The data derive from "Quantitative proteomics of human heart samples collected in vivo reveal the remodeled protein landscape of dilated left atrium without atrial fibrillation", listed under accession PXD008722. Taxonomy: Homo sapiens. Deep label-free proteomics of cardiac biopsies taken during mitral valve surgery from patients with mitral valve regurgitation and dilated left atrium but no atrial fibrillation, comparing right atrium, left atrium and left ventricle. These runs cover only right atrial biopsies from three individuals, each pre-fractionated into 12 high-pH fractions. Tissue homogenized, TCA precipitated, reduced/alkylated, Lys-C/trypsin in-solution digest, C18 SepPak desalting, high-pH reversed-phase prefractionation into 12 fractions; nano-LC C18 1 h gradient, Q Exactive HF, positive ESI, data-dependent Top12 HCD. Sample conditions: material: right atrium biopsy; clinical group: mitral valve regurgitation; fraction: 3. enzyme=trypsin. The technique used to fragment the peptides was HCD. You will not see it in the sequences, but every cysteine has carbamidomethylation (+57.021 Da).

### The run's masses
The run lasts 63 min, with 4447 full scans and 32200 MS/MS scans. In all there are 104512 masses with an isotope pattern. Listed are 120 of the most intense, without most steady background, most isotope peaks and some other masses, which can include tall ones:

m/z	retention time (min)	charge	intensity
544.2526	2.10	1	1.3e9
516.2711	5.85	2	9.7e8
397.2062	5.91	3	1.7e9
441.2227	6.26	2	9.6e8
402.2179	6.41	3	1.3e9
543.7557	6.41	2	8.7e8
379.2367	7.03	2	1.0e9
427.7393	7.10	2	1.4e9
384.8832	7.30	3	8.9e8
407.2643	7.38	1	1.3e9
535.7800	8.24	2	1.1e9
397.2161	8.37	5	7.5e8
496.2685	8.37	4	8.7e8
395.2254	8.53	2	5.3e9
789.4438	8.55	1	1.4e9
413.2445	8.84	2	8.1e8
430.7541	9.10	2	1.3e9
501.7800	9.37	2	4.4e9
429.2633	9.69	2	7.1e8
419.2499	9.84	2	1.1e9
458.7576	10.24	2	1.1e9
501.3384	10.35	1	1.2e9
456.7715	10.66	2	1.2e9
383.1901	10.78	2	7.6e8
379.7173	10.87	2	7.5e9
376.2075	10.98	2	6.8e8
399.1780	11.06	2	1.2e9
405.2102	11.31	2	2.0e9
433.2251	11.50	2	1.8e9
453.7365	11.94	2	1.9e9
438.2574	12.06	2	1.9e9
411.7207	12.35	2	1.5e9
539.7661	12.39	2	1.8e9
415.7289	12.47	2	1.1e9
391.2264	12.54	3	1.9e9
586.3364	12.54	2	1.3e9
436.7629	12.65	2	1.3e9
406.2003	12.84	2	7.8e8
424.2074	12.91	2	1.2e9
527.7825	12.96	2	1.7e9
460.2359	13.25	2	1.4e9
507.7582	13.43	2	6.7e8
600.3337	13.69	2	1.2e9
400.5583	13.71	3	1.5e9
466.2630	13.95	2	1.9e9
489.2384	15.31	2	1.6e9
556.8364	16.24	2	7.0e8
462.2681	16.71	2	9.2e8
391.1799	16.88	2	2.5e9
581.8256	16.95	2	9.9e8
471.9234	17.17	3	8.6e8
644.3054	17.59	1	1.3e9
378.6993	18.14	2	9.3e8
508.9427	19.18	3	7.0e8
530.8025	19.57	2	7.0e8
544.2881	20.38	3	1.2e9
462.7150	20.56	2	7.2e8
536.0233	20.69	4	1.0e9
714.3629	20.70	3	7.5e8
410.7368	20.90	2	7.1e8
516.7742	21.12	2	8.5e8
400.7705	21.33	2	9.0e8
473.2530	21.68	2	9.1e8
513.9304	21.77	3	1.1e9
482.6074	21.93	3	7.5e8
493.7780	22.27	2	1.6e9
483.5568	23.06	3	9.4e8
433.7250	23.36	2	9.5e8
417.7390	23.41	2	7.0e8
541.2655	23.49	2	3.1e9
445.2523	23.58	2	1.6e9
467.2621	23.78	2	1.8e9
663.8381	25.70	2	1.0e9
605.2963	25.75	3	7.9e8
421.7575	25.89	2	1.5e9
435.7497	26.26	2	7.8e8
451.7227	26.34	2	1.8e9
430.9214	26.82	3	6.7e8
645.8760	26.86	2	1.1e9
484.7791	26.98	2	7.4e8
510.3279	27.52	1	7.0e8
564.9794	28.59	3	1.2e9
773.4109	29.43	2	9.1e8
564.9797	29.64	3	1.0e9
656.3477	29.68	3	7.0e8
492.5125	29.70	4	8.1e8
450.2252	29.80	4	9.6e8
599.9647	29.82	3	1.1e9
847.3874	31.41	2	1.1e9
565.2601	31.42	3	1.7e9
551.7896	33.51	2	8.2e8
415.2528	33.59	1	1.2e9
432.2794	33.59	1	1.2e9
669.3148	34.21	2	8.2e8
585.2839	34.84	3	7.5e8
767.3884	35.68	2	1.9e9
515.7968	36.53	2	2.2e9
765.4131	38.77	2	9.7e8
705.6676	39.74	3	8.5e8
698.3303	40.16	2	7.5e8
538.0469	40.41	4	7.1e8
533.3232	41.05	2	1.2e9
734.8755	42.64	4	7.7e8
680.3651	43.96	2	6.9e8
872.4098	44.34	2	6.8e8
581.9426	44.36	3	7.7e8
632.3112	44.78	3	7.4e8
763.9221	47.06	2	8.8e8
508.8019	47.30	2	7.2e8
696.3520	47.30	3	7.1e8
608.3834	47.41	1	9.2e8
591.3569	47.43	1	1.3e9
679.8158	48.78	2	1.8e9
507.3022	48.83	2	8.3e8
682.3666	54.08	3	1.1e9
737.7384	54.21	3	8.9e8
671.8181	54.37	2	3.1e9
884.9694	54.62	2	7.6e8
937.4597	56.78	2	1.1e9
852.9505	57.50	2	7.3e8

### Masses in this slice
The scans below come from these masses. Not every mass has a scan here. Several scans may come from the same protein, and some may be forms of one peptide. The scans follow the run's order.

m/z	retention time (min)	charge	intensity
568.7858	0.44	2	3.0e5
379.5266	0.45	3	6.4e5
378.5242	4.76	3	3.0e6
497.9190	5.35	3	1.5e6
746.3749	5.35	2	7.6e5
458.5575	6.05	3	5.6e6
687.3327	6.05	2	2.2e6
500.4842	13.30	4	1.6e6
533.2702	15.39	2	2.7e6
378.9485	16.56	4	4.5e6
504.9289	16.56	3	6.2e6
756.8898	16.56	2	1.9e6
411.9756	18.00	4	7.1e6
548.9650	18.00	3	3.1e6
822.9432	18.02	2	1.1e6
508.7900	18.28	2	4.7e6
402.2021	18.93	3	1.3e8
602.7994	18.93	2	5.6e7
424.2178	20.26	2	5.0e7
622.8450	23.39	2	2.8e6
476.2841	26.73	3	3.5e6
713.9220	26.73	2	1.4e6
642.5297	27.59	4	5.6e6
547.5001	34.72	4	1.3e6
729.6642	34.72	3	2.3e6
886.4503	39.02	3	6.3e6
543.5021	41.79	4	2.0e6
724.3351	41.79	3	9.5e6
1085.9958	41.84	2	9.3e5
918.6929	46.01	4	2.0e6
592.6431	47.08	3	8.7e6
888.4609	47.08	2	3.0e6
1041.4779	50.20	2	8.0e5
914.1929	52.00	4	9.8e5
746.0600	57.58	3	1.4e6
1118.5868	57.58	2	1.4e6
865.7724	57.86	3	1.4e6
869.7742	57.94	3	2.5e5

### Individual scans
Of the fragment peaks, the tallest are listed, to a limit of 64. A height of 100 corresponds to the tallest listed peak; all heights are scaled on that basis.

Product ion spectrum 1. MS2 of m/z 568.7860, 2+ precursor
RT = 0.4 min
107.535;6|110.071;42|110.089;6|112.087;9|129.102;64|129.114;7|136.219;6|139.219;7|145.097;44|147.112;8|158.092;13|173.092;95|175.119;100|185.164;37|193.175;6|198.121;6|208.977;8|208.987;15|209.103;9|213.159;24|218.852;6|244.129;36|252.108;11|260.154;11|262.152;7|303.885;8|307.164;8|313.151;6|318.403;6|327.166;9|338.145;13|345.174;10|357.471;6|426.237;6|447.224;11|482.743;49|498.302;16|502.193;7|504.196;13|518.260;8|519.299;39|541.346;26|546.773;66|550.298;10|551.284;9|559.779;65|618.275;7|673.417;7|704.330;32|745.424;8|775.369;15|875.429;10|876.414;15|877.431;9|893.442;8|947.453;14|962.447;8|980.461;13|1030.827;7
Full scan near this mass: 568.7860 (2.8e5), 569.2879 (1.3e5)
Assignment: TAATASDSTRR - firm
Peak assignments:
112.087	immonium R-NH3
129.114	immonium R
145.097	a2
158.092	y1-NH3
173.092	b2
175.119	y1
244.129	b3
327.166	b4-H2O
345.174	b4
447.224	y8++
482.743	y9++
518.260	y10++
519.299	y4
559.779	precursor-H2O++
618.275	b7
704.330	y6-NH3
775.369	y7-NH3
875.429	y8-H2O
876.414	y8-NH3
893.442	y8
947.453	y9-NH3
962.447	b10

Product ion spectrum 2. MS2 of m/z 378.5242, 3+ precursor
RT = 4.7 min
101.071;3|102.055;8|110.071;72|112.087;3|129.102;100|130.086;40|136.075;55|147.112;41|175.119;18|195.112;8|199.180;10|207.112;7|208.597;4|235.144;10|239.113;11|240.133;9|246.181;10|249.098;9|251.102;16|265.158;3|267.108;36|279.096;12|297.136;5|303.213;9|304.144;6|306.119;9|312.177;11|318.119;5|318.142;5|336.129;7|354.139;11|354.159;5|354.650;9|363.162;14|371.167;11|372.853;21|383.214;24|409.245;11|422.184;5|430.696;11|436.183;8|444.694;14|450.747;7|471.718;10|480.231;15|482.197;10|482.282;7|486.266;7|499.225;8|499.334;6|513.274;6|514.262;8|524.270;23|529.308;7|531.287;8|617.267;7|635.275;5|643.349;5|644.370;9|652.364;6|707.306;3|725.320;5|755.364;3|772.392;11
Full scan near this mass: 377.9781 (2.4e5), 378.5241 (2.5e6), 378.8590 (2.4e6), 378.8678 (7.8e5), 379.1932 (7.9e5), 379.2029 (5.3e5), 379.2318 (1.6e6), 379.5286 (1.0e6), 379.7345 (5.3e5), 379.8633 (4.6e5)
Assignment: HESQKDYVK - firm
Peak assignments:
101.071	immonium Q
102.055	immonium E
110.071	immonium H
129.102	y1-H2O
130.086	y1-NH3
136.075	immonium Y
147.112	y1
239.113	a2
246.181	y2
249.098	b2-H2O
251.102	internal-DY-CO
267.108	b2
279.096	internal-DY
297.136	b5-NH3++
336.129	b3-H2O
354.139	b3
354.159	b6-H2O++
354.650	b6-NH3++
363.162	b6++
409.245	y3
436.183	b7-NH3++
444.694	b7++
482.197	b4
524.270	y4
652.364	y5
707.306	b6-H2O
725.320	b6

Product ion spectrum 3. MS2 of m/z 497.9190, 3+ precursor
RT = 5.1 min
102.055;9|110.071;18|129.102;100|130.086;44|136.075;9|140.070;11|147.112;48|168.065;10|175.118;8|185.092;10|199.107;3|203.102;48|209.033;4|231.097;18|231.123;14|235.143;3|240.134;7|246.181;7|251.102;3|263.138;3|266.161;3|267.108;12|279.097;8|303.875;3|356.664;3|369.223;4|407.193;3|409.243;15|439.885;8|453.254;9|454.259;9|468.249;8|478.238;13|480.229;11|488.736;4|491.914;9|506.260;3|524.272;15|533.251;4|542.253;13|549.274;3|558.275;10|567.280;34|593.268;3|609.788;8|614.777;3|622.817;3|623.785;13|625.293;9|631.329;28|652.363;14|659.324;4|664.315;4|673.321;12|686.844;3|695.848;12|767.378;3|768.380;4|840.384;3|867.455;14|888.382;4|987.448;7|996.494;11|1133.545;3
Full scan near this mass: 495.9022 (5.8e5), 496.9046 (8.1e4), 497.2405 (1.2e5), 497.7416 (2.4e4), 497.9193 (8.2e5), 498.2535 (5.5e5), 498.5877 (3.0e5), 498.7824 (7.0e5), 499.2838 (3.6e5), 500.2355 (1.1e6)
Compared with scan 2, the neutral mass is about 358.18 Da heavier. Shared peaks include scan 2's y1, y2, y3, y4 and y5. Shifted by that mass, divided by the ion's charge: scan 2's b2 to 625.293 (b5 here), b4 to 840.384 (b7 here), b6++ to 542.253 (b9++ here), b7++ to 623.785 (b10++ here).
Assignment: TEKHESQKDYVK - firm
Peak assignments:
102.055	immonium E
110.071	immonium H
129.102	y1-H2O
130.086	y1-NH3
136.075	immonium Y
147.112	y1
203.102	a2
231.097	b2
235.143	internal-YV-CO
246.181	y2
251.102	internal-DY-CO
263.138	internal-YV
266.161	internal-KH
267.108	internal-HE
279.097	internal-DY
356.664	b6++
407.193	internal-KDY
409.243	y3
478.238	b4-H2O
491.914	precursor-H2O+++
506.260	y4-H2O
524.272	y4
533.251	b9-H2O++
542.253	b9++
558.275	y9-H2O++
567.280	y9++
614.777	b10-H2O++
622.817	y10-NH3++
623.785	b10++
625.293	b5
631.329	y10++
652.363	y5
664.315	b11-H2O++
673.321	b11++
686.844	y11-H2O++
695.848	y11++
840.384	b7
867.455	y7
996.494	y8
1133.545	y9

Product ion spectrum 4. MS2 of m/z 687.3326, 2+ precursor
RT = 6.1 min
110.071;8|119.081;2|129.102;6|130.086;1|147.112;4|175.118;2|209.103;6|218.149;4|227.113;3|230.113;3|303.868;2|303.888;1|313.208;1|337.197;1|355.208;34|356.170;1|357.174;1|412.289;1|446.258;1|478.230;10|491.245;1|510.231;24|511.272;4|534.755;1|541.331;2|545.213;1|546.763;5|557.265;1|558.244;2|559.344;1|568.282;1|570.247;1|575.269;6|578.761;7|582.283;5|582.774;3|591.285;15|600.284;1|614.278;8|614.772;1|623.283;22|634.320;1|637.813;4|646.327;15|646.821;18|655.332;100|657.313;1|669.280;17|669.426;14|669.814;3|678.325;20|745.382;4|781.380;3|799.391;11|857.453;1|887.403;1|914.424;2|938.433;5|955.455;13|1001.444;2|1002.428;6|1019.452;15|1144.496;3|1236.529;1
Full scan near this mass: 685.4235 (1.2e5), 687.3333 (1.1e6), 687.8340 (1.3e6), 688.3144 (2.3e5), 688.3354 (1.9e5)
Assignment: RRM[+15.9949]DEISDHAK - firm
Peak assignments:
110.071	immonium H
129.102	y1-H2O
130.086	y1-NH3
147.112	y1
218.149	y2
313.208	b2
337.197	y3-H2O
355.208	y3
510.231	b8++
511.272	b4-CH4SO
557.265	y5
558.244	b4-NH3
570.247	b9-NH3++
575.269	b4
578.761	b9++
614.278	b10++
655.332	precursor-CH4SO++
678.325	precursor-H2O++
781.380	y7-H2O
799.391	y7
887.403	b7-NH3
914.424	y8
955.455	b8-CH4SO
1001.444	b8-H2O
1002.428	b8-NH3
1019.452	b8

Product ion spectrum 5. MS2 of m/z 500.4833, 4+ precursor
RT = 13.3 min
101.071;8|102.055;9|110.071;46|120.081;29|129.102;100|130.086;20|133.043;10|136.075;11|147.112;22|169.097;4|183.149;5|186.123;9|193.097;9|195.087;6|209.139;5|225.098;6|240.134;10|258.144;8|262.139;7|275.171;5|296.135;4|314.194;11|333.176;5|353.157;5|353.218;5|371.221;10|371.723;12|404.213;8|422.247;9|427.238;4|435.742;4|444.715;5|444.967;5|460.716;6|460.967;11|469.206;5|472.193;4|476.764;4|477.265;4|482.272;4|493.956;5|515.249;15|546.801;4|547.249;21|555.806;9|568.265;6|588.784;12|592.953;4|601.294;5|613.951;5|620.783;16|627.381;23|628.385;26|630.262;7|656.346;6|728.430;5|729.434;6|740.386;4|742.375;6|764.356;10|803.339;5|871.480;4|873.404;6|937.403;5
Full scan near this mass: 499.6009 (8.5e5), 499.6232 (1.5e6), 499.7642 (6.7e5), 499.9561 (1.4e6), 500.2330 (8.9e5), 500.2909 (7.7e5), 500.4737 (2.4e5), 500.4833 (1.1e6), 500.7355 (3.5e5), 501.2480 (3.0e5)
Assignment: ASHGYGGKFGVEQDRM[+15.9949]DK as its M+1 isotope - firm
Peak assignments:
101.071	immonium Q
102.055	immonium E
110.071	immonium H
120.081	immonium F
129.102	y1-H2O
130.086	y1-NH3
136.075	immonium Y
147.112	y1
262.139	y2
296.135	b3
353.157	b4
460.716	y16++++
460.967	y16++++ 13C
469.206	y7++
515.249	y9-CH4SO++
547.249	y9++
568.265	y15+++
588.784	y10-CH4SO++
613.951	y16+++
620.783	y10++
630.262	b7
873.404	y7-CH4SO
937.403	y7

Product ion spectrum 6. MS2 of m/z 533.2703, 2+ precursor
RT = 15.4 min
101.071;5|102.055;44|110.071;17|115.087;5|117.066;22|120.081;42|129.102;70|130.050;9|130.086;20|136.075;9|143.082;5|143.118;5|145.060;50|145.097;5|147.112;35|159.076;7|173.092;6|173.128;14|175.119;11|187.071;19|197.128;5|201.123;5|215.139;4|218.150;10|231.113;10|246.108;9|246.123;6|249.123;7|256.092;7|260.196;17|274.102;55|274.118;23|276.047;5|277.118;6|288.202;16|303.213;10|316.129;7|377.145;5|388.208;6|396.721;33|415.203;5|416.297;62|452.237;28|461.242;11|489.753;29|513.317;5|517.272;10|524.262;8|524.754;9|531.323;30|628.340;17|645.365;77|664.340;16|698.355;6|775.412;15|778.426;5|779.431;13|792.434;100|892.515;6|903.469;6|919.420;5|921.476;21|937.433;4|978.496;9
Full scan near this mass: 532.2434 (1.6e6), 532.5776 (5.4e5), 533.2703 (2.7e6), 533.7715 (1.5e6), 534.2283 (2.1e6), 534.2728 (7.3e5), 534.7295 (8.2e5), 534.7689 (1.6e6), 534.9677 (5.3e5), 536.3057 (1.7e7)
Assignment: SGEFNDLRK - firm
Peak assignments:
102.055	immonium E
117.066	a2
120.081	immonium F
129.102	y1-H2O
130.086	y1-NH3
145.060	b2
147.112	y1
159.076	internal-GE-CO
187.071	internal-GE
246.108	a3
249.123	internal-EF-CO
256.092	b3-H2O
274.102	b3
277.118	internal-EF
303.213	y2
377.145	internal-FND
388.208	y6-NH3++
396.721	y6++
416.297	y3
452.237	y7-H2O++
461.242	y7++
489.753	y8++
513.317	y4-H2O
524.262	precursor-H2O++
524.754	precursor-NH3++
531.323	y4
628.340	y5-NH3
645.365	y5
775.412	y6-NH3
792.434	y6
903.469	y7-H2O
919.420	b8
921.476	y7
978.496	y8

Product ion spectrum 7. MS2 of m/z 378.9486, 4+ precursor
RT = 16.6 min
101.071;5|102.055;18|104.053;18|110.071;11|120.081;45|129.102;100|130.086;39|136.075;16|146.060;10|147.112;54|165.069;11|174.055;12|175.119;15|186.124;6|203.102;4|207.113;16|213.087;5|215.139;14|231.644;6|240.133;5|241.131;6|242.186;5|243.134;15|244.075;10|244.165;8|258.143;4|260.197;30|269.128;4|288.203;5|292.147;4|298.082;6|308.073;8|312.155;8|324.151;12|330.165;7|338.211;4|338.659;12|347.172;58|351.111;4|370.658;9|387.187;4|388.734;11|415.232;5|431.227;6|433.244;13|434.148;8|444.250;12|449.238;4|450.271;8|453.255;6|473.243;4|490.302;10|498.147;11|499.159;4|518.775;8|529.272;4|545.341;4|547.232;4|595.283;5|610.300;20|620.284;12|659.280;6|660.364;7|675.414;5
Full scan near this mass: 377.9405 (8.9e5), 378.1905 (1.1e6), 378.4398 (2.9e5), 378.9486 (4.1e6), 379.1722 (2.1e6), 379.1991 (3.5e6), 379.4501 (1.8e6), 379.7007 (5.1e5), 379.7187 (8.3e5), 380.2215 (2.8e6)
Assignment: LESFMETGKGASKK - firm
Peak assignments:
102.055	immonium E
104.053	immonium M
120.081	immonium F
129.102	y1-H2O
130.086	y1-NH3
147.112	y1
215.139	a2
243.134	b2
312.155	b3-H2O
330.165	b3
338.211	y7++
388.734	y8++
444.250	y9-H2O++
453.255	y9++
490.302	y5
518.775	y10++
675.414	y7

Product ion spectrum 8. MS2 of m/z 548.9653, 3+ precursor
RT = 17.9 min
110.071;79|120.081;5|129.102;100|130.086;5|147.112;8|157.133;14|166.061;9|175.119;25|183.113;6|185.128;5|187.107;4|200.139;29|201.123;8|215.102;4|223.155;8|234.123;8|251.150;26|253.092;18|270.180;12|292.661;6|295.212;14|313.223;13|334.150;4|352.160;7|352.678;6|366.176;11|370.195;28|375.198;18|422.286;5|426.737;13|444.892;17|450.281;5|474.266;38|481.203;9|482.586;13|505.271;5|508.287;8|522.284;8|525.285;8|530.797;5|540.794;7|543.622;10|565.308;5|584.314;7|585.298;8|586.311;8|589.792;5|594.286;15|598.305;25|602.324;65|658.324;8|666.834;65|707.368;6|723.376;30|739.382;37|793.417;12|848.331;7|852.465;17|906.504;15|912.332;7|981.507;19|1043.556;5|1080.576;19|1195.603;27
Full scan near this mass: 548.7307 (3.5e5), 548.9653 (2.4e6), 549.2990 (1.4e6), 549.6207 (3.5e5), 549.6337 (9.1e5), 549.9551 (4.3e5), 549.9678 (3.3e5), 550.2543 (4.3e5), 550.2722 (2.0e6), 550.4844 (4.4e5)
Assignment: AKLHDVELHQVAER - firm
Peak assignments:
110.071	immonium H
175.119	y1
183.113	b2-NH3
187.107	internal-DV-CO
200.139	b2
215.102	internal-DV
223.155	internal-LH-CO
251.150	internal-LH
253.092	internal-HD
292.661	y5-H2O++
295.212	b3-H2O
313.223	b3
352.160	internal-HDV
366.176	internal-LHD
370.195	y6++
375.198	y3
422.286	a4
426.737	y7++
444.892	y11+++
450.281	b4
474.266	y4
481.203	internal-HDVE
482.586	y12+++
522.284	b9++
525.285	y13+++
540.794	y9++
565.308	b5
584.314	y5-H2O
585.298	y5-NH3
586.311	b10++
589.792	y10-NH3++
598.305	y10++
602.324	y5
658.324	y11-NH3++
666.834	y11++
723.376	y12++
739.382	y6
793.417	b7
852.465	y7
906.504	b8
981.507	y8
1043.556	b9
1080.576	y9
1195.603	y10

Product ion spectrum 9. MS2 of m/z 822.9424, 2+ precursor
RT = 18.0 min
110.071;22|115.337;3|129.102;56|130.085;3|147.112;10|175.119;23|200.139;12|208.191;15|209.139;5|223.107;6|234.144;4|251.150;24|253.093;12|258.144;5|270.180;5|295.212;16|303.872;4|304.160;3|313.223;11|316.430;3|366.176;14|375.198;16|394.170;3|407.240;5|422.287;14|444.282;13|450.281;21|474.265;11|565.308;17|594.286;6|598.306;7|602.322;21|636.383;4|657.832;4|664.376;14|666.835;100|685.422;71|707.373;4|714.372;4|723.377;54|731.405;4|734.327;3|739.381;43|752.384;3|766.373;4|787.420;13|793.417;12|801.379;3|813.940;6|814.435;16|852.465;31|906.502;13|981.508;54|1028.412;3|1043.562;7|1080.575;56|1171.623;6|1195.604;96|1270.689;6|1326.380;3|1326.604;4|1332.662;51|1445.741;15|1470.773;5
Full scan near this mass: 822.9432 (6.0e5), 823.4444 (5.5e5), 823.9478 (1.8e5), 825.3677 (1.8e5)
The same neutral mass as scan 8, in a different charge state and at about the same time. The peaks in common include scan 8's y6, y7, y8, y9, y10, y10++, y11++ and y12++.
Assignment: AKLHDVELHQVAER - firm
Peak assignments:
110.071	immonium H
175.119	y1
200.139	b2
251.150	internal-LH
253.093	internal-HD
295.212	b3-H2O
304.160	y2
313.223	b3
366.176	internal-LHD
375.198	y3
422.287	a4
450.281	b4
474.265	y4
565.308	b5
598.306	y10++
602.322	y5
636.383	a6
657.832	y11-H2O++
664.376	b6
666.835	y11++
714.372	y12-H2O++
723.377	y12++
739.381	y6
787.420	y13++
793.417	b7
813.940	precursor-H2O++
814.435	precursor-NH3++
852.465	y7
906.502	b8
981.508	y8
1043.562	b9
1080.575	y9
1171.623	b10
1195.604	y10
1270.689	b11
1332.662	y11
1445.741	y12
1470.773	b13

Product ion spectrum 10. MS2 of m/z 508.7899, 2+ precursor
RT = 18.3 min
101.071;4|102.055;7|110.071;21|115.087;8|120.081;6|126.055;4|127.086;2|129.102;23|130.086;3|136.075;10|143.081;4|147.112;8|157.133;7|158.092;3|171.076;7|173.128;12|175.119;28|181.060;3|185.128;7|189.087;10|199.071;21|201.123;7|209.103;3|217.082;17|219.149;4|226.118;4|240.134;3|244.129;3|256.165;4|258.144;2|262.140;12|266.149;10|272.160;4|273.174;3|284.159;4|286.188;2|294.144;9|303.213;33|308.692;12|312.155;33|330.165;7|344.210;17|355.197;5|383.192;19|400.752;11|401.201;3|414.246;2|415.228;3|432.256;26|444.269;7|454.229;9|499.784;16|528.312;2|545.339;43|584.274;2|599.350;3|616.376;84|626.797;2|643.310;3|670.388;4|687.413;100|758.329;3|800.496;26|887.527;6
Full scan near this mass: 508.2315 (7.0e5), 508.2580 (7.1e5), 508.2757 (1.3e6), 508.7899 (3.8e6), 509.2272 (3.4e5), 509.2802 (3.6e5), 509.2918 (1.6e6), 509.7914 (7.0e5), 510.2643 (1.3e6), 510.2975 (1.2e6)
Assignment: ESLAAIEKR - firm
Peak assignments:
102.055	a1
115.087	internal-AA-CO
143.081	internal-AA
157.133	internal-LA-CO
158.092	y1-NH3
173.128	internal-SL-CO
175.119	y1
185.128	internal-LA
189.087	a2
199.071	b2-H2O
201.123	internal-SL
217.082	b2
240.134	internal-EK-H2O
256.165	internal-LAA
258.144	internal-EK
272.160	internal-SLA
273.174	y4++
286.188	y2-NH3
303.213	y2
308.692	y5++
312.155	b3-H2O
330.165	b3
344.210	y6++
383.192	b4-H2O
400.752	y7++
401.201	b4
414.246	y3-H2O
415.228	y3-NH3
432.256	y3
444.269	y8++
454.229	b5-H2O
499.784	precursor-H2O++
528.312	y4-NH3
545.339	y4
599.350	y5-NH3
616.376	y5
670.388	y6-NH3
687.413	y6
800.496	y7
887.527	y8

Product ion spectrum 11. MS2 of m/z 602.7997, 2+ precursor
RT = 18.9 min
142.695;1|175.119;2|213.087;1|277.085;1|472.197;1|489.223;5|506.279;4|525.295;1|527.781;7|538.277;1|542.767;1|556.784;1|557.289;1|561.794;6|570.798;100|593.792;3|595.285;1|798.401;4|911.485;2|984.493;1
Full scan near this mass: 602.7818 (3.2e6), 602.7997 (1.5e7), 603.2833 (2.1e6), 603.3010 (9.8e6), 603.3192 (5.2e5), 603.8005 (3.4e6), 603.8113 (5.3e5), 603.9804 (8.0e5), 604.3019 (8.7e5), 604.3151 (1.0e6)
Assignment: EM[+15.9949]IGRIPCGR - good
Peak assignments:
175.119	y1
213.087	b2-CH4SO
277.085	b2
472.197	y4-NH3
489.223	y4
506.279	y9-CH4SO++
538.277	y9++
570.798	precursor-CH4SO++
593.792	precursor-H2O++
798.401	y7-NH3
911.485	y8-NH3

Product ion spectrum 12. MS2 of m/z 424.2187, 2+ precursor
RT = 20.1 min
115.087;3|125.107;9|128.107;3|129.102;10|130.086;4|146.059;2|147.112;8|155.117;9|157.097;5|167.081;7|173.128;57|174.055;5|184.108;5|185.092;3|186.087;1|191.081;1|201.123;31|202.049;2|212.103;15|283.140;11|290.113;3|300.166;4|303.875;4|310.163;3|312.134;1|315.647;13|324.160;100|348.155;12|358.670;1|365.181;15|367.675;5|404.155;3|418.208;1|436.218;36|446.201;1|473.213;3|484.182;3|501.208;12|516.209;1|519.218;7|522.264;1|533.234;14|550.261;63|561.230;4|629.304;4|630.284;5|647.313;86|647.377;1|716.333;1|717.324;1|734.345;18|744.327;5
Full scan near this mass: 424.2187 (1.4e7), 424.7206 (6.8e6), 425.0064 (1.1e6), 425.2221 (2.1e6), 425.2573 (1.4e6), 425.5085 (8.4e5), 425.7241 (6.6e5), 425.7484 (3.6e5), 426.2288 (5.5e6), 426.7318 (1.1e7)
Assignment: LSPNAW[+31.9898]K - good
Peak assignments:
129.102	y1-H2O
130.086	y1-NH3
147.112	y1
157.097	internal-SP-CO
167.081	internal-SP-H2O
173.128	a2
184.108	internal-PN-CO
185.092	internal-SP
186.087	internal-NA
201.123	b2
212.103	internal-PN
283.140	internal-PNA
290.113	internal-AW[+31.9898]
315.647	y5-NH3++
324.160	y5++
348.155	y2-NH3
358.670	y6-H2O++
365.181	y2
367.675	y6++
404.155	internal-NAW[+31.9898]
418.208	y3-H2O
436.218	y3
501.208	internal-PNAW[+31.9898]
533.234	y4-NH3
550.261	y4
630.284	y5-NH3
647.313	y5
716.333	y6-H2O
717.324	y6-NH3
734.345	y6

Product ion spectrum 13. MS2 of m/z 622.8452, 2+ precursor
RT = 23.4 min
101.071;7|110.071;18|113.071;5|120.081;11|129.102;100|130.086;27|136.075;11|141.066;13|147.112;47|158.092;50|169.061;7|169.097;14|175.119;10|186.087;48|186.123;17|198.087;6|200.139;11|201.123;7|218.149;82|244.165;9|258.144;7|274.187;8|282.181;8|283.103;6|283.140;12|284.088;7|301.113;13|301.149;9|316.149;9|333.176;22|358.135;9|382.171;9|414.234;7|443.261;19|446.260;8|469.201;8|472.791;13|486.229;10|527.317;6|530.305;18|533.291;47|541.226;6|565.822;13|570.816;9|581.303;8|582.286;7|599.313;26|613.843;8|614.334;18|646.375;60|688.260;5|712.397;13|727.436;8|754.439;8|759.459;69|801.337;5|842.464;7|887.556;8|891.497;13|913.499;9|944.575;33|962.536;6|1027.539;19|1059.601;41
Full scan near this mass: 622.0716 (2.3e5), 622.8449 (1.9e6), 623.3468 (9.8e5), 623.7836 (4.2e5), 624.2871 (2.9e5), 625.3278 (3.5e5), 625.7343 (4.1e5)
Assignment: NADGKIISLDAK - firm
Peak assignments:
129.102	y1-H2O
130.086	y1-NH3
147.112	y1
158.092	a2
169.061	b2-NH3
186.087	b2
186.123	internal-GK
200.139	y2-H2O
201.123	y2-NH3
218.149	y2
283.103	b3-H2O
284.088	b3-NH3
301.113	b3
301.149	internal-DGK
316.149	y3-NH3
333.176	y3
358.135	b4
414.234	internal-DGKI
446.260	y4
469.201	b5-NH3
472.791	y9++
486.229	b5
530.305	y10++
533.291	y5
565.822	y11++
581.303	b6-H2O
582.286	b6-NH3
599.313	b6
613.843	precursor-H2O++
614.334	precursor-NH3++
646.375	y6
712.397	b7
759.459	y7
887.556	y8
944.575	y9
1027.539	b10
1059.601	y10

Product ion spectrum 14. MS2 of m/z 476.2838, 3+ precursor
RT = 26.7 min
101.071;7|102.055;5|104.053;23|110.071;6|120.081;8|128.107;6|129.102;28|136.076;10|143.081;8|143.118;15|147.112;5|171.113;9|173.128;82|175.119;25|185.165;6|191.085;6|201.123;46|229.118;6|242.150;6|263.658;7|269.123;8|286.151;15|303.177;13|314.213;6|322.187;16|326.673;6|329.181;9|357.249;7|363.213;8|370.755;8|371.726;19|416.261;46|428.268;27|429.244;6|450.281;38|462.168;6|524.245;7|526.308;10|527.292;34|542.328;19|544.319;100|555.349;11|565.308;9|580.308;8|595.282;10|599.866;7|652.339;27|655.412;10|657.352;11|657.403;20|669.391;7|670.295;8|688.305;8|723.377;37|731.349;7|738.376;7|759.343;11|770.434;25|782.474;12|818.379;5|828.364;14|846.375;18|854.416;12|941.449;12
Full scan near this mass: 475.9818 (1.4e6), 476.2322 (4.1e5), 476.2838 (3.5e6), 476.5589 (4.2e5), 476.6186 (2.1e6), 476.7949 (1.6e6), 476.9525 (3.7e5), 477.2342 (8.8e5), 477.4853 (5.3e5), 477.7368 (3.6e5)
Assignment: DLKKGDIIQLQR - firm
Peak assignments:
101.071	immonium Q
175.119	y1
201.123	a2
229.118	b2
286.151	y2-NH3
303.177	y2
329.181	b6++
416.261	y3
429.244	internal-KKGD
526.308	y4-H2O
527.292	y4-NH3
542.328	b5
544.319	y4
599.866	y10++
657.352	b6
657.403	y5
770.434	b7

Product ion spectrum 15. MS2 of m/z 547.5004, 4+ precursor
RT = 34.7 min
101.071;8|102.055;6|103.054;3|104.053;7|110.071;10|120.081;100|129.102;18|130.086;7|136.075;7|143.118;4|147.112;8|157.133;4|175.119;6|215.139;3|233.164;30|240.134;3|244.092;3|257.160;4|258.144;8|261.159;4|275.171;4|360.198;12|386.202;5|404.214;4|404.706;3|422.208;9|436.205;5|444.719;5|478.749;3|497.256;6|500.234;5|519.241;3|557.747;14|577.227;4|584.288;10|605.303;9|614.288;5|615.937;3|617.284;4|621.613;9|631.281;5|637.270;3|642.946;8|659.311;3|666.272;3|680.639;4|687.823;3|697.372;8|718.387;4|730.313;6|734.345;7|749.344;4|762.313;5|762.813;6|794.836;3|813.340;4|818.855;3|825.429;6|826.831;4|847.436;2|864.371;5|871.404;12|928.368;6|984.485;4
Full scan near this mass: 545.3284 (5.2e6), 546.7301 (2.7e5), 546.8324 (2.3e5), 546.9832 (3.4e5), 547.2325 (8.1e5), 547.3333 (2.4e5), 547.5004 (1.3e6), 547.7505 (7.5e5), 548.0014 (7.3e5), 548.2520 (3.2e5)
Assignment: FLGLYRDEHQDFM[+15.9949]DEQK - firm
Peak assignments:
101.071	immonium Q
102.055	immonium E
104.053	immonium M
110.071	immonium H
120.081	immonium F
129.102	y1-H2O
130.086	y1-NH3
136.075	immonium Y
147.112	y1
233.164	a2
244.092	internal-QD
257.160	y2-H2O
258.144	y2-NH3
261.159	b2
275.171	y2
386.202	y3-H2O
404.214	y3
519.241	y4
642.946	y15+++
666.272	y5
680.639	y16+++
687.823	b11++
749.344	y6-CH4SO
813.340	y6
847.436	b7-H2O
864.371	y7-CH4SO
928.368	y7

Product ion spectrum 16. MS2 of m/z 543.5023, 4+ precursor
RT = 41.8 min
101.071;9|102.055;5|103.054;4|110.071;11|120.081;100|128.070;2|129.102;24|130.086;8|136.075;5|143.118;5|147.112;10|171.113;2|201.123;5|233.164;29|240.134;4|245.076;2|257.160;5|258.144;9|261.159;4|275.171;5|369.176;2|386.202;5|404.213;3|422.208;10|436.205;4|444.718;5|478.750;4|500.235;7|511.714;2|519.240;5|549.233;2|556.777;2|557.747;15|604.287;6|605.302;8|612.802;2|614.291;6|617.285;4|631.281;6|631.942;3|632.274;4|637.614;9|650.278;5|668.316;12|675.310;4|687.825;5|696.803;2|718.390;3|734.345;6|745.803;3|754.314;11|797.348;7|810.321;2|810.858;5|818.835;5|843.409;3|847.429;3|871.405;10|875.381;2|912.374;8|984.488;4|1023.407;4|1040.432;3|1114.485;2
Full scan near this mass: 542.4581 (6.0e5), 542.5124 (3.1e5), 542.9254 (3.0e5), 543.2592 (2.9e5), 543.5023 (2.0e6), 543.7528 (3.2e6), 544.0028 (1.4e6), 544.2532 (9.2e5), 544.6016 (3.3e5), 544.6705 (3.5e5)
Against scan 15, this peptide measures about 15.99 Da lighter. The peaks in common include that scan's b2, b11++, y1, y2, y3 and y4. Shifted by that mass, divided by the ion's charge: scan 15's y5 to 650.278, y6 to 797.348, y7 to 912.374, y15+++ to 637.614, y16+++ to 675.310.
Assignment: FLGLYRDEHQDFMDEQK - firm
Peak assignments:
101.071	immonium Q
102.055	immonium E
110.071	immonium H
120.081	immonium F
129.102	y1-H2O
130.086	y1-NH3
136.075	immonium Y
143.118	internal-LG-CO
147.112	y1
171.113	internal-LG
233.164	a2
245.076	internal-DE
257.160	y2-H2O
258.144	y2-NH3
261.159	b2
275.171	y2
386.202	y3-H2O
404.213	y3
511.714	y8-H2O++
519.240	y4
632.274	y5-H2O
637.614	y15+++
650.278	y5
675.310	y16+++
687.825	b11++
797.348	y6
875.381	b14-H2O++
912.374	y7
1023.407	y8-NH3
1040.432	y8

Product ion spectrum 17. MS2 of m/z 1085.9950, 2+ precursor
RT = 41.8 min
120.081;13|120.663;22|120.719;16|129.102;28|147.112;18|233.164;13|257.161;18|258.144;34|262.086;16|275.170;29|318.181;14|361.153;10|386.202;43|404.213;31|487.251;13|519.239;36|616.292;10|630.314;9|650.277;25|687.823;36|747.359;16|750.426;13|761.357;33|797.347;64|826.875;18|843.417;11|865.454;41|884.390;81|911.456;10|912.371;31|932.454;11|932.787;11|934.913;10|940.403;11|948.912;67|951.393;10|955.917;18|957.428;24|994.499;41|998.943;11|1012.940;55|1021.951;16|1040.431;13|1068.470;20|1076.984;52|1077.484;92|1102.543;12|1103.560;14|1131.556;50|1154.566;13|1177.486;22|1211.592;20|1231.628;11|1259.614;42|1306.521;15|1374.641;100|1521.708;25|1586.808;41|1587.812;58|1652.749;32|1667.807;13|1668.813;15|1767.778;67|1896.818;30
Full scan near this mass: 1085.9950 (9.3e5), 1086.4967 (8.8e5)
Same neutral mass as scan 16, at another charge and at about the same time. Recurring here: scan 16's y1, y2, y3, y4, y5, y6, y7 and y8.
Assignment: FLGLYRDEHQDFMDEQK - firm
Peak assignments:
120.081	immonium F
129.102	y1-H2O
147.112	y1
233.164	a2
257.161	y2-H2O
258.144	y2-NH3
275.170	y2
318.181	b3
386.202	y3-H2O
404.213	y3
519.239	y4
630.314	b10++
650.277	y5
687.823	b11++
750.426	b6
761.357	b12++
797.347	y6
826.875	b13++
865.454	b7
884.390	b14++
912.371	y7
940.403	b15-NH3++
948.912	b15++
955.917	y15++
994.499	b8
1012.940	b16++
1040.431	y8
1076.984	precursor-H2O++
1077.484	precursor-NH3++
1103.560	a9
1131.556	b9
1177.486	y9
1259.614	b10
1306.521	y10
1374.641	b11
1521.708	b12
1652.749	b13
1767.778	b14
1896.818	b15

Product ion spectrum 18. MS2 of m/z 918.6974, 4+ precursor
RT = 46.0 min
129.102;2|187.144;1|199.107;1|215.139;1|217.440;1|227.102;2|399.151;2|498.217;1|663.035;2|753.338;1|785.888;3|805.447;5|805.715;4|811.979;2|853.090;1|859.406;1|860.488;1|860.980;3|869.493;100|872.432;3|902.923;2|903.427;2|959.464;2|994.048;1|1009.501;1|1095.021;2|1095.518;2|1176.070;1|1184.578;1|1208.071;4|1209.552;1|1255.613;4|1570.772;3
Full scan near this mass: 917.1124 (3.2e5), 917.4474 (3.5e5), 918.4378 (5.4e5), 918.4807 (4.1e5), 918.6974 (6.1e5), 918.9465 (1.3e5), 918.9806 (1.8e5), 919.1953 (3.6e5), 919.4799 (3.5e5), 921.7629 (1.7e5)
Assignment: LTAEEKEAPSQAPEGDVISM[+15.9949]PPLHTSEEELGFSK as its M+2 isotope - good
Peak assignments:
129.102	y1-H2O
187.144	a2
215.139	b2
785.888	y14++
805.715	y22+++
859.406	y15++
872.432	b8
902.923	y16++
903.427	y16++ 13C
959.464	y17++
1095.021	y20++
1095.518	y20++ 13C
1176.070	y22-CH4SO++
1184.578	b11
1208.071	y22++
1255.613	b12
1570.772	y14

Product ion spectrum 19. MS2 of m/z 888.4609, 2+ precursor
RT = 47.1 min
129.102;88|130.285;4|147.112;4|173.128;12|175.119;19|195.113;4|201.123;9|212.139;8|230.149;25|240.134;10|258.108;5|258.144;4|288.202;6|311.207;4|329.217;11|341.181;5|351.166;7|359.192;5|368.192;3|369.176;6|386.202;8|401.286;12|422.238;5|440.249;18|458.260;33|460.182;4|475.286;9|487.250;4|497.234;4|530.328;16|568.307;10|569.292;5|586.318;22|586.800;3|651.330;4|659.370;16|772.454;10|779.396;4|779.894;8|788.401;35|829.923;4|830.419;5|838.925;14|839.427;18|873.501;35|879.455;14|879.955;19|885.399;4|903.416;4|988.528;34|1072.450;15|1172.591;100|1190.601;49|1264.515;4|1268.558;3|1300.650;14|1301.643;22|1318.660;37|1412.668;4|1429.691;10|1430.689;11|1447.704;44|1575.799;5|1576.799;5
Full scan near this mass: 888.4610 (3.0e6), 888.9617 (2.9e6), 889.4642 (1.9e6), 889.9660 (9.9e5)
Assignment: VTKEQW[+15.9949]DTIEELIR - good
Peak assignments:
173.128	a2
175.119	y1
201.123	b2
212.139	internal-TK-H2O
230.149	internal-TK
240.134	internal-KE-H2O
258.108	internal-EQ
258.144	internal-KE
288.202	y2
311.207	b3-H2O
329.217	b3
341.181	internal-TKE-H2O
359.192	internal-TKE
368.192	internal-KEQ-H2O
386.202	internal-KEQ
401.286	y3
440.249	b4-H2O
458.260	b4
460.182	internal-EQW[+15.9949]
487.250	internal-TKEQ
530.328	y4
568.307	b5-H2O
569.292	b5-NH3
586.318	b5
586.800	y9-H2O++
659.370	y5
772.454	y6
779.396	y12-H2O++
779.894	y12-NH3++
829.923	y13-H2O++
830.419	y13-NH3++
838.925	y13++
839.427	y13++ 13C
873.501	y7
879.455	precursor-H2O++
879.955	precursor-NH3++
885.399	b7-H2O
903.416	b7
988.528	y8
1172.591	y9-H2O
1190.601	y9
1300.650	y10-H2O
1301.643	y10-NH3
1318.660	y10
1429.691	y11-H2O
1430.689	y11-H2O 13C
1447.704	y11
1575.799	y12
1576.799	y12 13C

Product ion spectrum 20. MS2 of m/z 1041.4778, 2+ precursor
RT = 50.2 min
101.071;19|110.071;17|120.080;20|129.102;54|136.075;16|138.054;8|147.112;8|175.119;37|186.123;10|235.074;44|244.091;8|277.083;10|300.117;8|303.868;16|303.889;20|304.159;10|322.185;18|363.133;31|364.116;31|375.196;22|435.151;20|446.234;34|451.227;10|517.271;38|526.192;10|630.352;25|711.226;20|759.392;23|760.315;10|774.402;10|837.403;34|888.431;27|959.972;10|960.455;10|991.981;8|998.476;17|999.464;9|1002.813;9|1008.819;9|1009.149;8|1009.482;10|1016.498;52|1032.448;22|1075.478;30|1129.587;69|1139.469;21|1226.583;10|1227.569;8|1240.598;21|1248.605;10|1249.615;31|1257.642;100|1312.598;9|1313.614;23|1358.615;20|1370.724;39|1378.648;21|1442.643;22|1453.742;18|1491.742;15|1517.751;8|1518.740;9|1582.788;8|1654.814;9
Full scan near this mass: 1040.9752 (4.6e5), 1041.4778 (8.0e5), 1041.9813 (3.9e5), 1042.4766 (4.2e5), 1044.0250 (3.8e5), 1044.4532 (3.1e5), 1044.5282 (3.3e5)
Assignment: no confident match

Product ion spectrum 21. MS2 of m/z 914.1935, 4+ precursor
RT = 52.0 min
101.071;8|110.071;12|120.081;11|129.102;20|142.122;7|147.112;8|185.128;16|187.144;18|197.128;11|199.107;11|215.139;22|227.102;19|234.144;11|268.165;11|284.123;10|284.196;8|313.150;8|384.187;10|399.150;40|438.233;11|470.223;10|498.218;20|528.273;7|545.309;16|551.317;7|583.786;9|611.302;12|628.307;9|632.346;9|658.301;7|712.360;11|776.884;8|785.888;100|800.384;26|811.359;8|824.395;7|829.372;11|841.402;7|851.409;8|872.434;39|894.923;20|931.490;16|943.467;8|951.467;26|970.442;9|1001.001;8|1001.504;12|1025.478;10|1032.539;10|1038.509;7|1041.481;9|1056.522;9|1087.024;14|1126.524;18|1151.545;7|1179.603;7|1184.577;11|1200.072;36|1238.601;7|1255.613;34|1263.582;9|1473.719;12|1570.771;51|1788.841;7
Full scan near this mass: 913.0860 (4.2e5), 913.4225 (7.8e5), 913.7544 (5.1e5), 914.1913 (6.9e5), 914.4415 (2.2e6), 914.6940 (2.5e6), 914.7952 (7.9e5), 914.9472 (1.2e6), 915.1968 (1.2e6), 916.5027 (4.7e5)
Assignment: LTAEEKEAPSQAPEGDVISMPPLHTSEEELGFSK - firm
Peak assignments:
101.071	immonium Q
110.071	immonium H
120.081	immonium F
129.102	y1-H2O
147.112	y1
187.144	a2
197.128	b2-H2O
199.107	internal-PE-CO
215.139	b2
227.102	internal-PE
234.144	y2
268.165	b3-H2O
284.123	internal-PEG
313.150	internal-PSQ
384.187	internal-APSQ
399.150	internal-PEGD
438.233	y4
498.218	internal-PEGDV
551.317	y5
583.786	b11-H2O++
611.302	internal-PEGDVI
628.307	b12++
776.884	y14-H2O++
785.888	y14++
800.384	y22+++
851.409	y15++
872.434	b8
894.923	y16++
951.467	y17++
1001.001	y18++
1001.504	y18++ 13C
1025.478	y9
1038.509	b10-H2O
1056.522	b10
1087.024	y20++
1126.524	y10
1151.545	y21++
1184.577	b11
1200.072	y22++
1255.613	b12
1263.582	y11
1473.719	y13
1570.771	y14
1788.841	y16

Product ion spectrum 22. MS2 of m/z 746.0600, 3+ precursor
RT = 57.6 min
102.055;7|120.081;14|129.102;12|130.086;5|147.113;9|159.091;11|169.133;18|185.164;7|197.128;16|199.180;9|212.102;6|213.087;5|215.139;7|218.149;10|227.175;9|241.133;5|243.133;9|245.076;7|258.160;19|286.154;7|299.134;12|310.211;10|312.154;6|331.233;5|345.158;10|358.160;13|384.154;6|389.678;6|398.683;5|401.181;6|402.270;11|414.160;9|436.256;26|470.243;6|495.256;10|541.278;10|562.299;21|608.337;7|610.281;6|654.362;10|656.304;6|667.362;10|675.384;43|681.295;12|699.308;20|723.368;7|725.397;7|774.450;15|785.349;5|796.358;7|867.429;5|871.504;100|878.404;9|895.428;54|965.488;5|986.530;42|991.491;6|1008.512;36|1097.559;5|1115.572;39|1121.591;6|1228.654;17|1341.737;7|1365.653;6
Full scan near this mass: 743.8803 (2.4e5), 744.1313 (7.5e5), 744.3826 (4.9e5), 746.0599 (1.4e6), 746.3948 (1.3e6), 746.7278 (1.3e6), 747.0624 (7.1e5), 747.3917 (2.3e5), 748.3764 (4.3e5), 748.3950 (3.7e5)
Assignment: WVDPNSPVLLEDPVLCALAK - firm
Peak assignments:
102.055	immonium E
129.102	y1-H2O
130.086	y1-NH3
147.113	y1
159.091	immonium W
169.133	internal-PV-CO
197.128	internal-PV
199.180	internal-LL-CO
212.102	internal-PN
213.087	internal-DP
215.139	internal-LE-CO
218.149	y2
227.175	internal-LL
243.133	internal-LE
245.076	internal-ED
258.160	a2
286.154	b2
299.134	internal-PNS
310.211	internal-PVL
312.154	internal-VDP
331.233	y3
345.158	internal-LCA
358.160	internal-LED
401.181	b3
402.270	y4
414.160	internal-DPNS
436.256	y8++
470.243	internal-PVLC
495.256	internal-PNSPV
541.278	internal-PVLCA
562.299	y5
608.337	internal-PNSPVL
654.362	internal-PVLCAL
667.362	internal-PVLLED
675.384	y6
681.295	b6-H2O
699.308	b6
774.450	y7
796.358	b7
867.429	a8
871.504	y8
878.404	b8-NH3
895.428	b8
986.530	y9
991.491	b9-NH3
1008.512	b9
1097.559	y10-H2O
1115.572	y10
1121.591	b10
1228.654	y11
1341.737	y12
1365.653	b12

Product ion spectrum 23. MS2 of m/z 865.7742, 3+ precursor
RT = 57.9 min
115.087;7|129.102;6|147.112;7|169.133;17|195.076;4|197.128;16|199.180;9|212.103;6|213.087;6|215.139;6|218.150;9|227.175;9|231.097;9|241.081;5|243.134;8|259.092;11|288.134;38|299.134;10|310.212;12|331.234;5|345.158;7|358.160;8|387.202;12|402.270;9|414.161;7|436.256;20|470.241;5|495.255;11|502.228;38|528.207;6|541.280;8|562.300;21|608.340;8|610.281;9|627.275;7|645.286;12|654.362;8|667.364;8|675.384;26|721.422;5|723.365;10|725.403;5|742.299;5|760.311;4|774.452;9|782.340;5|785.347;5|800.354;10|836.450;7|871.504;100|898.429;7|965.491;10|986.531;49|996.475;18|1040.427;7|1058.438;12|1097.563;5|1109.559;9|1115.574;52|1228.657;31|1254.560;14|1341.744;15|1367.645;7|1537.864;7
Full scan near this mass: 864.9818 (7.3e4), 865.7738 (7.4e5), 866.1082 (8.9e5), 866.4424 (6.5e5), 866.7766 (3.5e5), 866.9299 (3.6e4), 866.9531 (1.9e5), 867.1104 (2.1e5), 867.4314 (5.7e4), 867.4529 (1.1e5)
Compared with scan 22, this peptide measures about 359.14 Da heavier. The peaks in common include that scan's y6, y7, y8, y8++, y9, y10, y11 and y12. Shifted by that mass: scan 22's b2 to 645.286 (b5 here), b3 to 760.311 (b6 here), b6 to 1058.438 (b9 here), b8 to 1254.560 (b11 here), b9 to 1367.645 (b12 here).
Assignment: EEPW[+3.9949]VDPNSPVLLEDPVLCALAK - good
Peak assignments:
129.102	y1-H2O
147.112	y1
169.133	internal-PV-CO
197.128	internal-PV
199.180	internal-LL-CO
212.103	internal-PN
213.087	internal-DP
215.139	internal-LE-CO
218.150	y2
227.175	internal-LL
231.097	a2
241.081	b2-H2O
243.134	internal-LE
259.092	b2
288.134	internal-PW[+3.9949]
299.134	internal-PNS
310.212	internal-PVL
331.234	y3
345.158	internal-LCA
358.160	internal-LED
387.202	internal-PW[+3.9949]V
402.270	y4
414.161	internal-DPNS
436.256	y8++
470.241	internal-PVLC
495.255	internal-PNSPV
502.228	internal-PW[+3.9949]VD
528.207	b4-H2O
541.280	internal-PVLCA
562.300	y5
608.340	internal-PNSPVL
627.275	b5-H2O
645.286	b5
654.362	internal-PVLCAL
667.364	internal-PVLLED
675.384	y6
742.299	b6-H2O
760.311	b6
774.452	y7
871.504	y8
986.531	y9
1040.427	b9-H2O
1058.438	b9
1097.563	y10-H2O
1115.574	y10
1228.657	y11
1254.560	b11
1341.744	y12
1367.645	b12
1537.864	y14

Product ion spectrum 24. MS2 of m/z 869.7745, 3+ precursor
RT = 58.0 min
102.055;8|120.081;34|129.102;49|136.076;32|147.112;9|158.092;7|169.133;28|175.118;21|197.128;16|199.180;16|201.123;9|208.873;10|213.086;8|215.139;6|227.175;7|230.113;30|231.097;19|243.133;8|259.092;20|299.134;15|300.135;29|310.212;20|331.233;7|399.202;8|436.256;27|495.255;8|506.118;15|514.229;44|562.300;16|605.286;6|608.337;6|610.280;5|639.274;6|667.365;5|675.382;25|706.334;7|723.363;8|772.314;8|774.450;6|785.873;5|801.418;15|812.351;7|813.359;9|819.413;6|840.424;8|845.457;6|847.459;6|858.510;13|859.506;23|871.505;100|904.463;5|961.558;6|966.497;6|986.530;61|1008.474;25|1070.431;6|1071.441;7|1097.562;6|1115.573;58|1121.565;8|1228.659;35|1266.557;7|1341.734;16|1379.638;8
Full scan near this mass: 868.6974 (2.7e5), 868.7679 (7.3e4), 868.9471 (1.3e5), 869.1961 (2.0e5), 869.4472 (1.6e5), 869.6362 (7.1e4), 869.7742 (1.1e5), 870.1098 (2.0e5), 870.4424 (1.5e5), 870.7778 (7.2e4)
Relative to scan 23, this peptide measures about 12.00 Da heavier. The peaks in common include scan 23's y6, y7, y8, y8++, y9, y10, y11 and y12. Shifted by that mass: that scan's b6 to 772.314, b9 to 1070.431, b11 to 1266.557, b12 to 1379.638.
Assignment: EEPW[+15.9949]VDPNSPVLLEDPVLCALAK - fair / EEP[+15.9949]WVDPNSPVLLEDPVLCALAK - speculative
These differ only in where the modification sits.
Peak assignments, assuming the first:
102.055	a1
129.102	y1-H2O
147.112	y1
169.133	internal-PV-CO
197.128	internal-PV
199.180	internal-LL-CO
201.123	y2-NH3
213.086	internal-DP
215.139	internal-LE-CO
227.175	internal-LL
231.097	a2
243.133	internal-LE
259.092	b2
299.134	internal-PNS
300.135	internal-PW[+15.9949]
310.212	internal-PVL
331.233	y3
399.202	internal-PW[+15.9949]V
436.256	y8++
495.255	internal-PNSPV
514.229	internal-PW[+15.9949]VD
562.300	y5
608.337	internal-PNSPVL
639.274	b5-H2O
667.365	internal-PVLLED
675.382	y6
772.314	b6
774.450	y7
871.505	y8
986.530	y9
1070.431	b9
1071.441	b9 13C
1097.562	y10-H2O
1115.573	y10
1228.659	y11
1266.557	b11
1341.734	y12
1379.638	b12

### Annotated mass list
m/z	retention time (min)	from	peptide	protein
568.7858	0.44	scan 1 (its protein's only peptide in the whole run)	TAATASDSTRR	UBE2F (rests on one peptide)
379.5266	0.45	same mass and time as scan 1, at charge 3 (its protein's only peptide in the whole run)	TAATASDSTRR	UBE2F (rests on one peptide)
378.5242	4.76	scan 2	HESQKDYVK	CTTN
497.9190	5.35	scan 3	TEKHESQKDYVK	CTTN
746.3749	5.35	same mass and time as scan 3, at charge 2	TEKHESQKDYVK	CTTN
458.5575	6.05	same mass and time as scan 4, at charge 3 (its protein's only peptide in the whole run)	RRM[+15.9949]DEISDHAK	EIF5 (rests on one peptide)
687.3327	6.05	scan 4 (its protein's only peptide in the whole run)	RRM[+15.9949]DEISDHAK	EIF5 (rests on one peptide)
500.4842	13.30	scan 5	ASHGYGGKFGVEQDRM[+15.9949]DK as its M+1 isotope	CTTN
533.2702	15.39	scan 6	SGEFNDLRK	DECR1
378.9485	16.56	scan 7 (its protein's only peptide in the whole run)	LESFMETGKGASKK	PRKRA (rests on one peptide)
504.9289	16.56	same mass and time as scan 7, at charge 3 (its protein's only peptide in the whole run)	LESFMETGKGASKK	PRKRA (rests on one peptide)
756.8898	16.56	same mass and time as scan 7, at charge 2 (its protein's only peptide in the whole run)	LESFMETGKGASKK	PRKRA (rests on one peptide)
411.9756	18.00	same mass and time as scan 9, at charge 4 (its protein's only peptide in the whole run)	AKLHDVELHQVAER	GNB5 (rests on one peptide)
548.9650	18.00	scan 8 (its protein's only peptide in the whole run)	AKLHDVELHQVAER	GNB5 (rests on one peptide)
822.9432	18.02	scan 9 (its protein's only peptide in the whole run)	AKLHDVELHQVAER	GNB5 (rests on one peptide)
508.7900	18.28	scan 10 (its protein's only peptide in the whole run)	ESLAAIEKR	SCN3A (or a close relative) (rests on one peptide)
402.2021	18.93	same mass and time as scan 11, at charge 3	EM[+15.9949]IGRIPCGR	DECR1
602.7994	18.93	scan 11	EM[+15.9949]IGRIPCGR	DECR1
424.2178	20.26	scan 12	LSPNAW[+31.9898]K	DECR1
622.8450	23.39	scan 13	NADGKIISLDAK	EPRS1
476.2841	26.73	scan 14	DLKKGDIIQLQR	EPRS1
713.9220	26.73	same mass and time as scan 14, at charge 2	DLKKGDIIQLQR	EPRS1
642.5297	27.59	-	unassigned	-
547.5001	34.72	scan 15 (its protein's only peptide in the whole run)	FLGLYRDEHQDFM[+15.9949]DEQK	MRPS33 (rests on one peptide)
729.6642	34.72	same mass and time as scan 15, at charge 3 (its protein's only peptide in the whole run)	FLGLYRDEHQDFM[+15.9949]DEQK	MRPS33 (rests on one peptide)
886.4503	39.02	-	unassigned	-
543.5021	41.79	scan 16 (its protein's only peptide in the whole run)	FLGLYRDEHQDFMDEQK	MRPS33 (rests on one peptide)
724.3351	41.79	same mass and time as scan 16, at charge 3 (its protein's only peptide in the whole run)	FLGLYRDEHQDFMDEQK	MRPS33 (rests on one peptide)
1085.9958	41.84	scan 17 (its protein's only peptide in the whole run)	FLGLYRDEHQDFMDEQK	MRPS33 (rests on one peptide)
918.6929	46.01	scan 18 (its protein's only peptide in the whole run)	LTAEEKEAPSQAPEGDVISM[+15.9949]PPLHTSEEELGFSK as its M+2 isotope	CD300LG (rests on one peptide)
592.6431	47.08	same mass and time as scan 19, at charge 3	VTKEQW[+15.9949]DTIEELIR	DECR1
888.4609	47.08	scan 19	VTKEQW[+15.9949]DTIEELIR	DECR1
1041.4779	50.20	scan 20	unassigned	-
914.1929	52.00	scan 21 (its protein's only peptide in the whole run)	LTAEEKEAPSQAPEGDVISMPPLHTSEEELGFSK	CD300LG (rests on one peptide)
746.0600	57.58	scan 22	WVDPNSPVLLEDPVLCALAK	AKR1C1 (or a close relative)
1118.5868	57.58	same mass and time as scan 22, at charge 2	WVDPNSPVLLEDPVLCALAK	AKR1C1 (or a close relative)
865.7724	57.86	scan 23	EEPW[+3.9949]VDPNSPVLLEDPVLCALAK	AKR1C1 (or a close relative)
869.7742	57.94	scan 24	EEPW[+15.9949]VDPNSPVLLEDPVLCALAK (uncertain)	AKR1C1 (or a close relative), if the peptide is right

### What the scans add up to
- Scans 2, 3 and 5: 3 peptides of Src substrate cortactin (CTTN, Q14247). These scans cover residues 80-97 and 219-230 of its 550 residues.
- Scans 6, 11, 12 and 19: 4 peptides of 2,4-dienoyl-CoA reductase [(3E)-enoyl-CoA-producing], mitochondrial (DECR1, Q16698). These scans cover residues 156-162, 261-270 and 308-330 of its 335 residues.
- Scans 13 and 14: 2 peptides of Bifunctional glutamate/proline--tRNA ligase (EPRS1, P07814). These scans cover residues 582-593 and 663-674 of its 1512 residues.
- Scans 22 and 23: 2 peptides of Aldo-keto reductase family 1 member C1 (AKR1C1, Q04828). These scans cover residues 224-246 of its 323 residues. Each could also come from a close relative. Scan 24 may belong here too.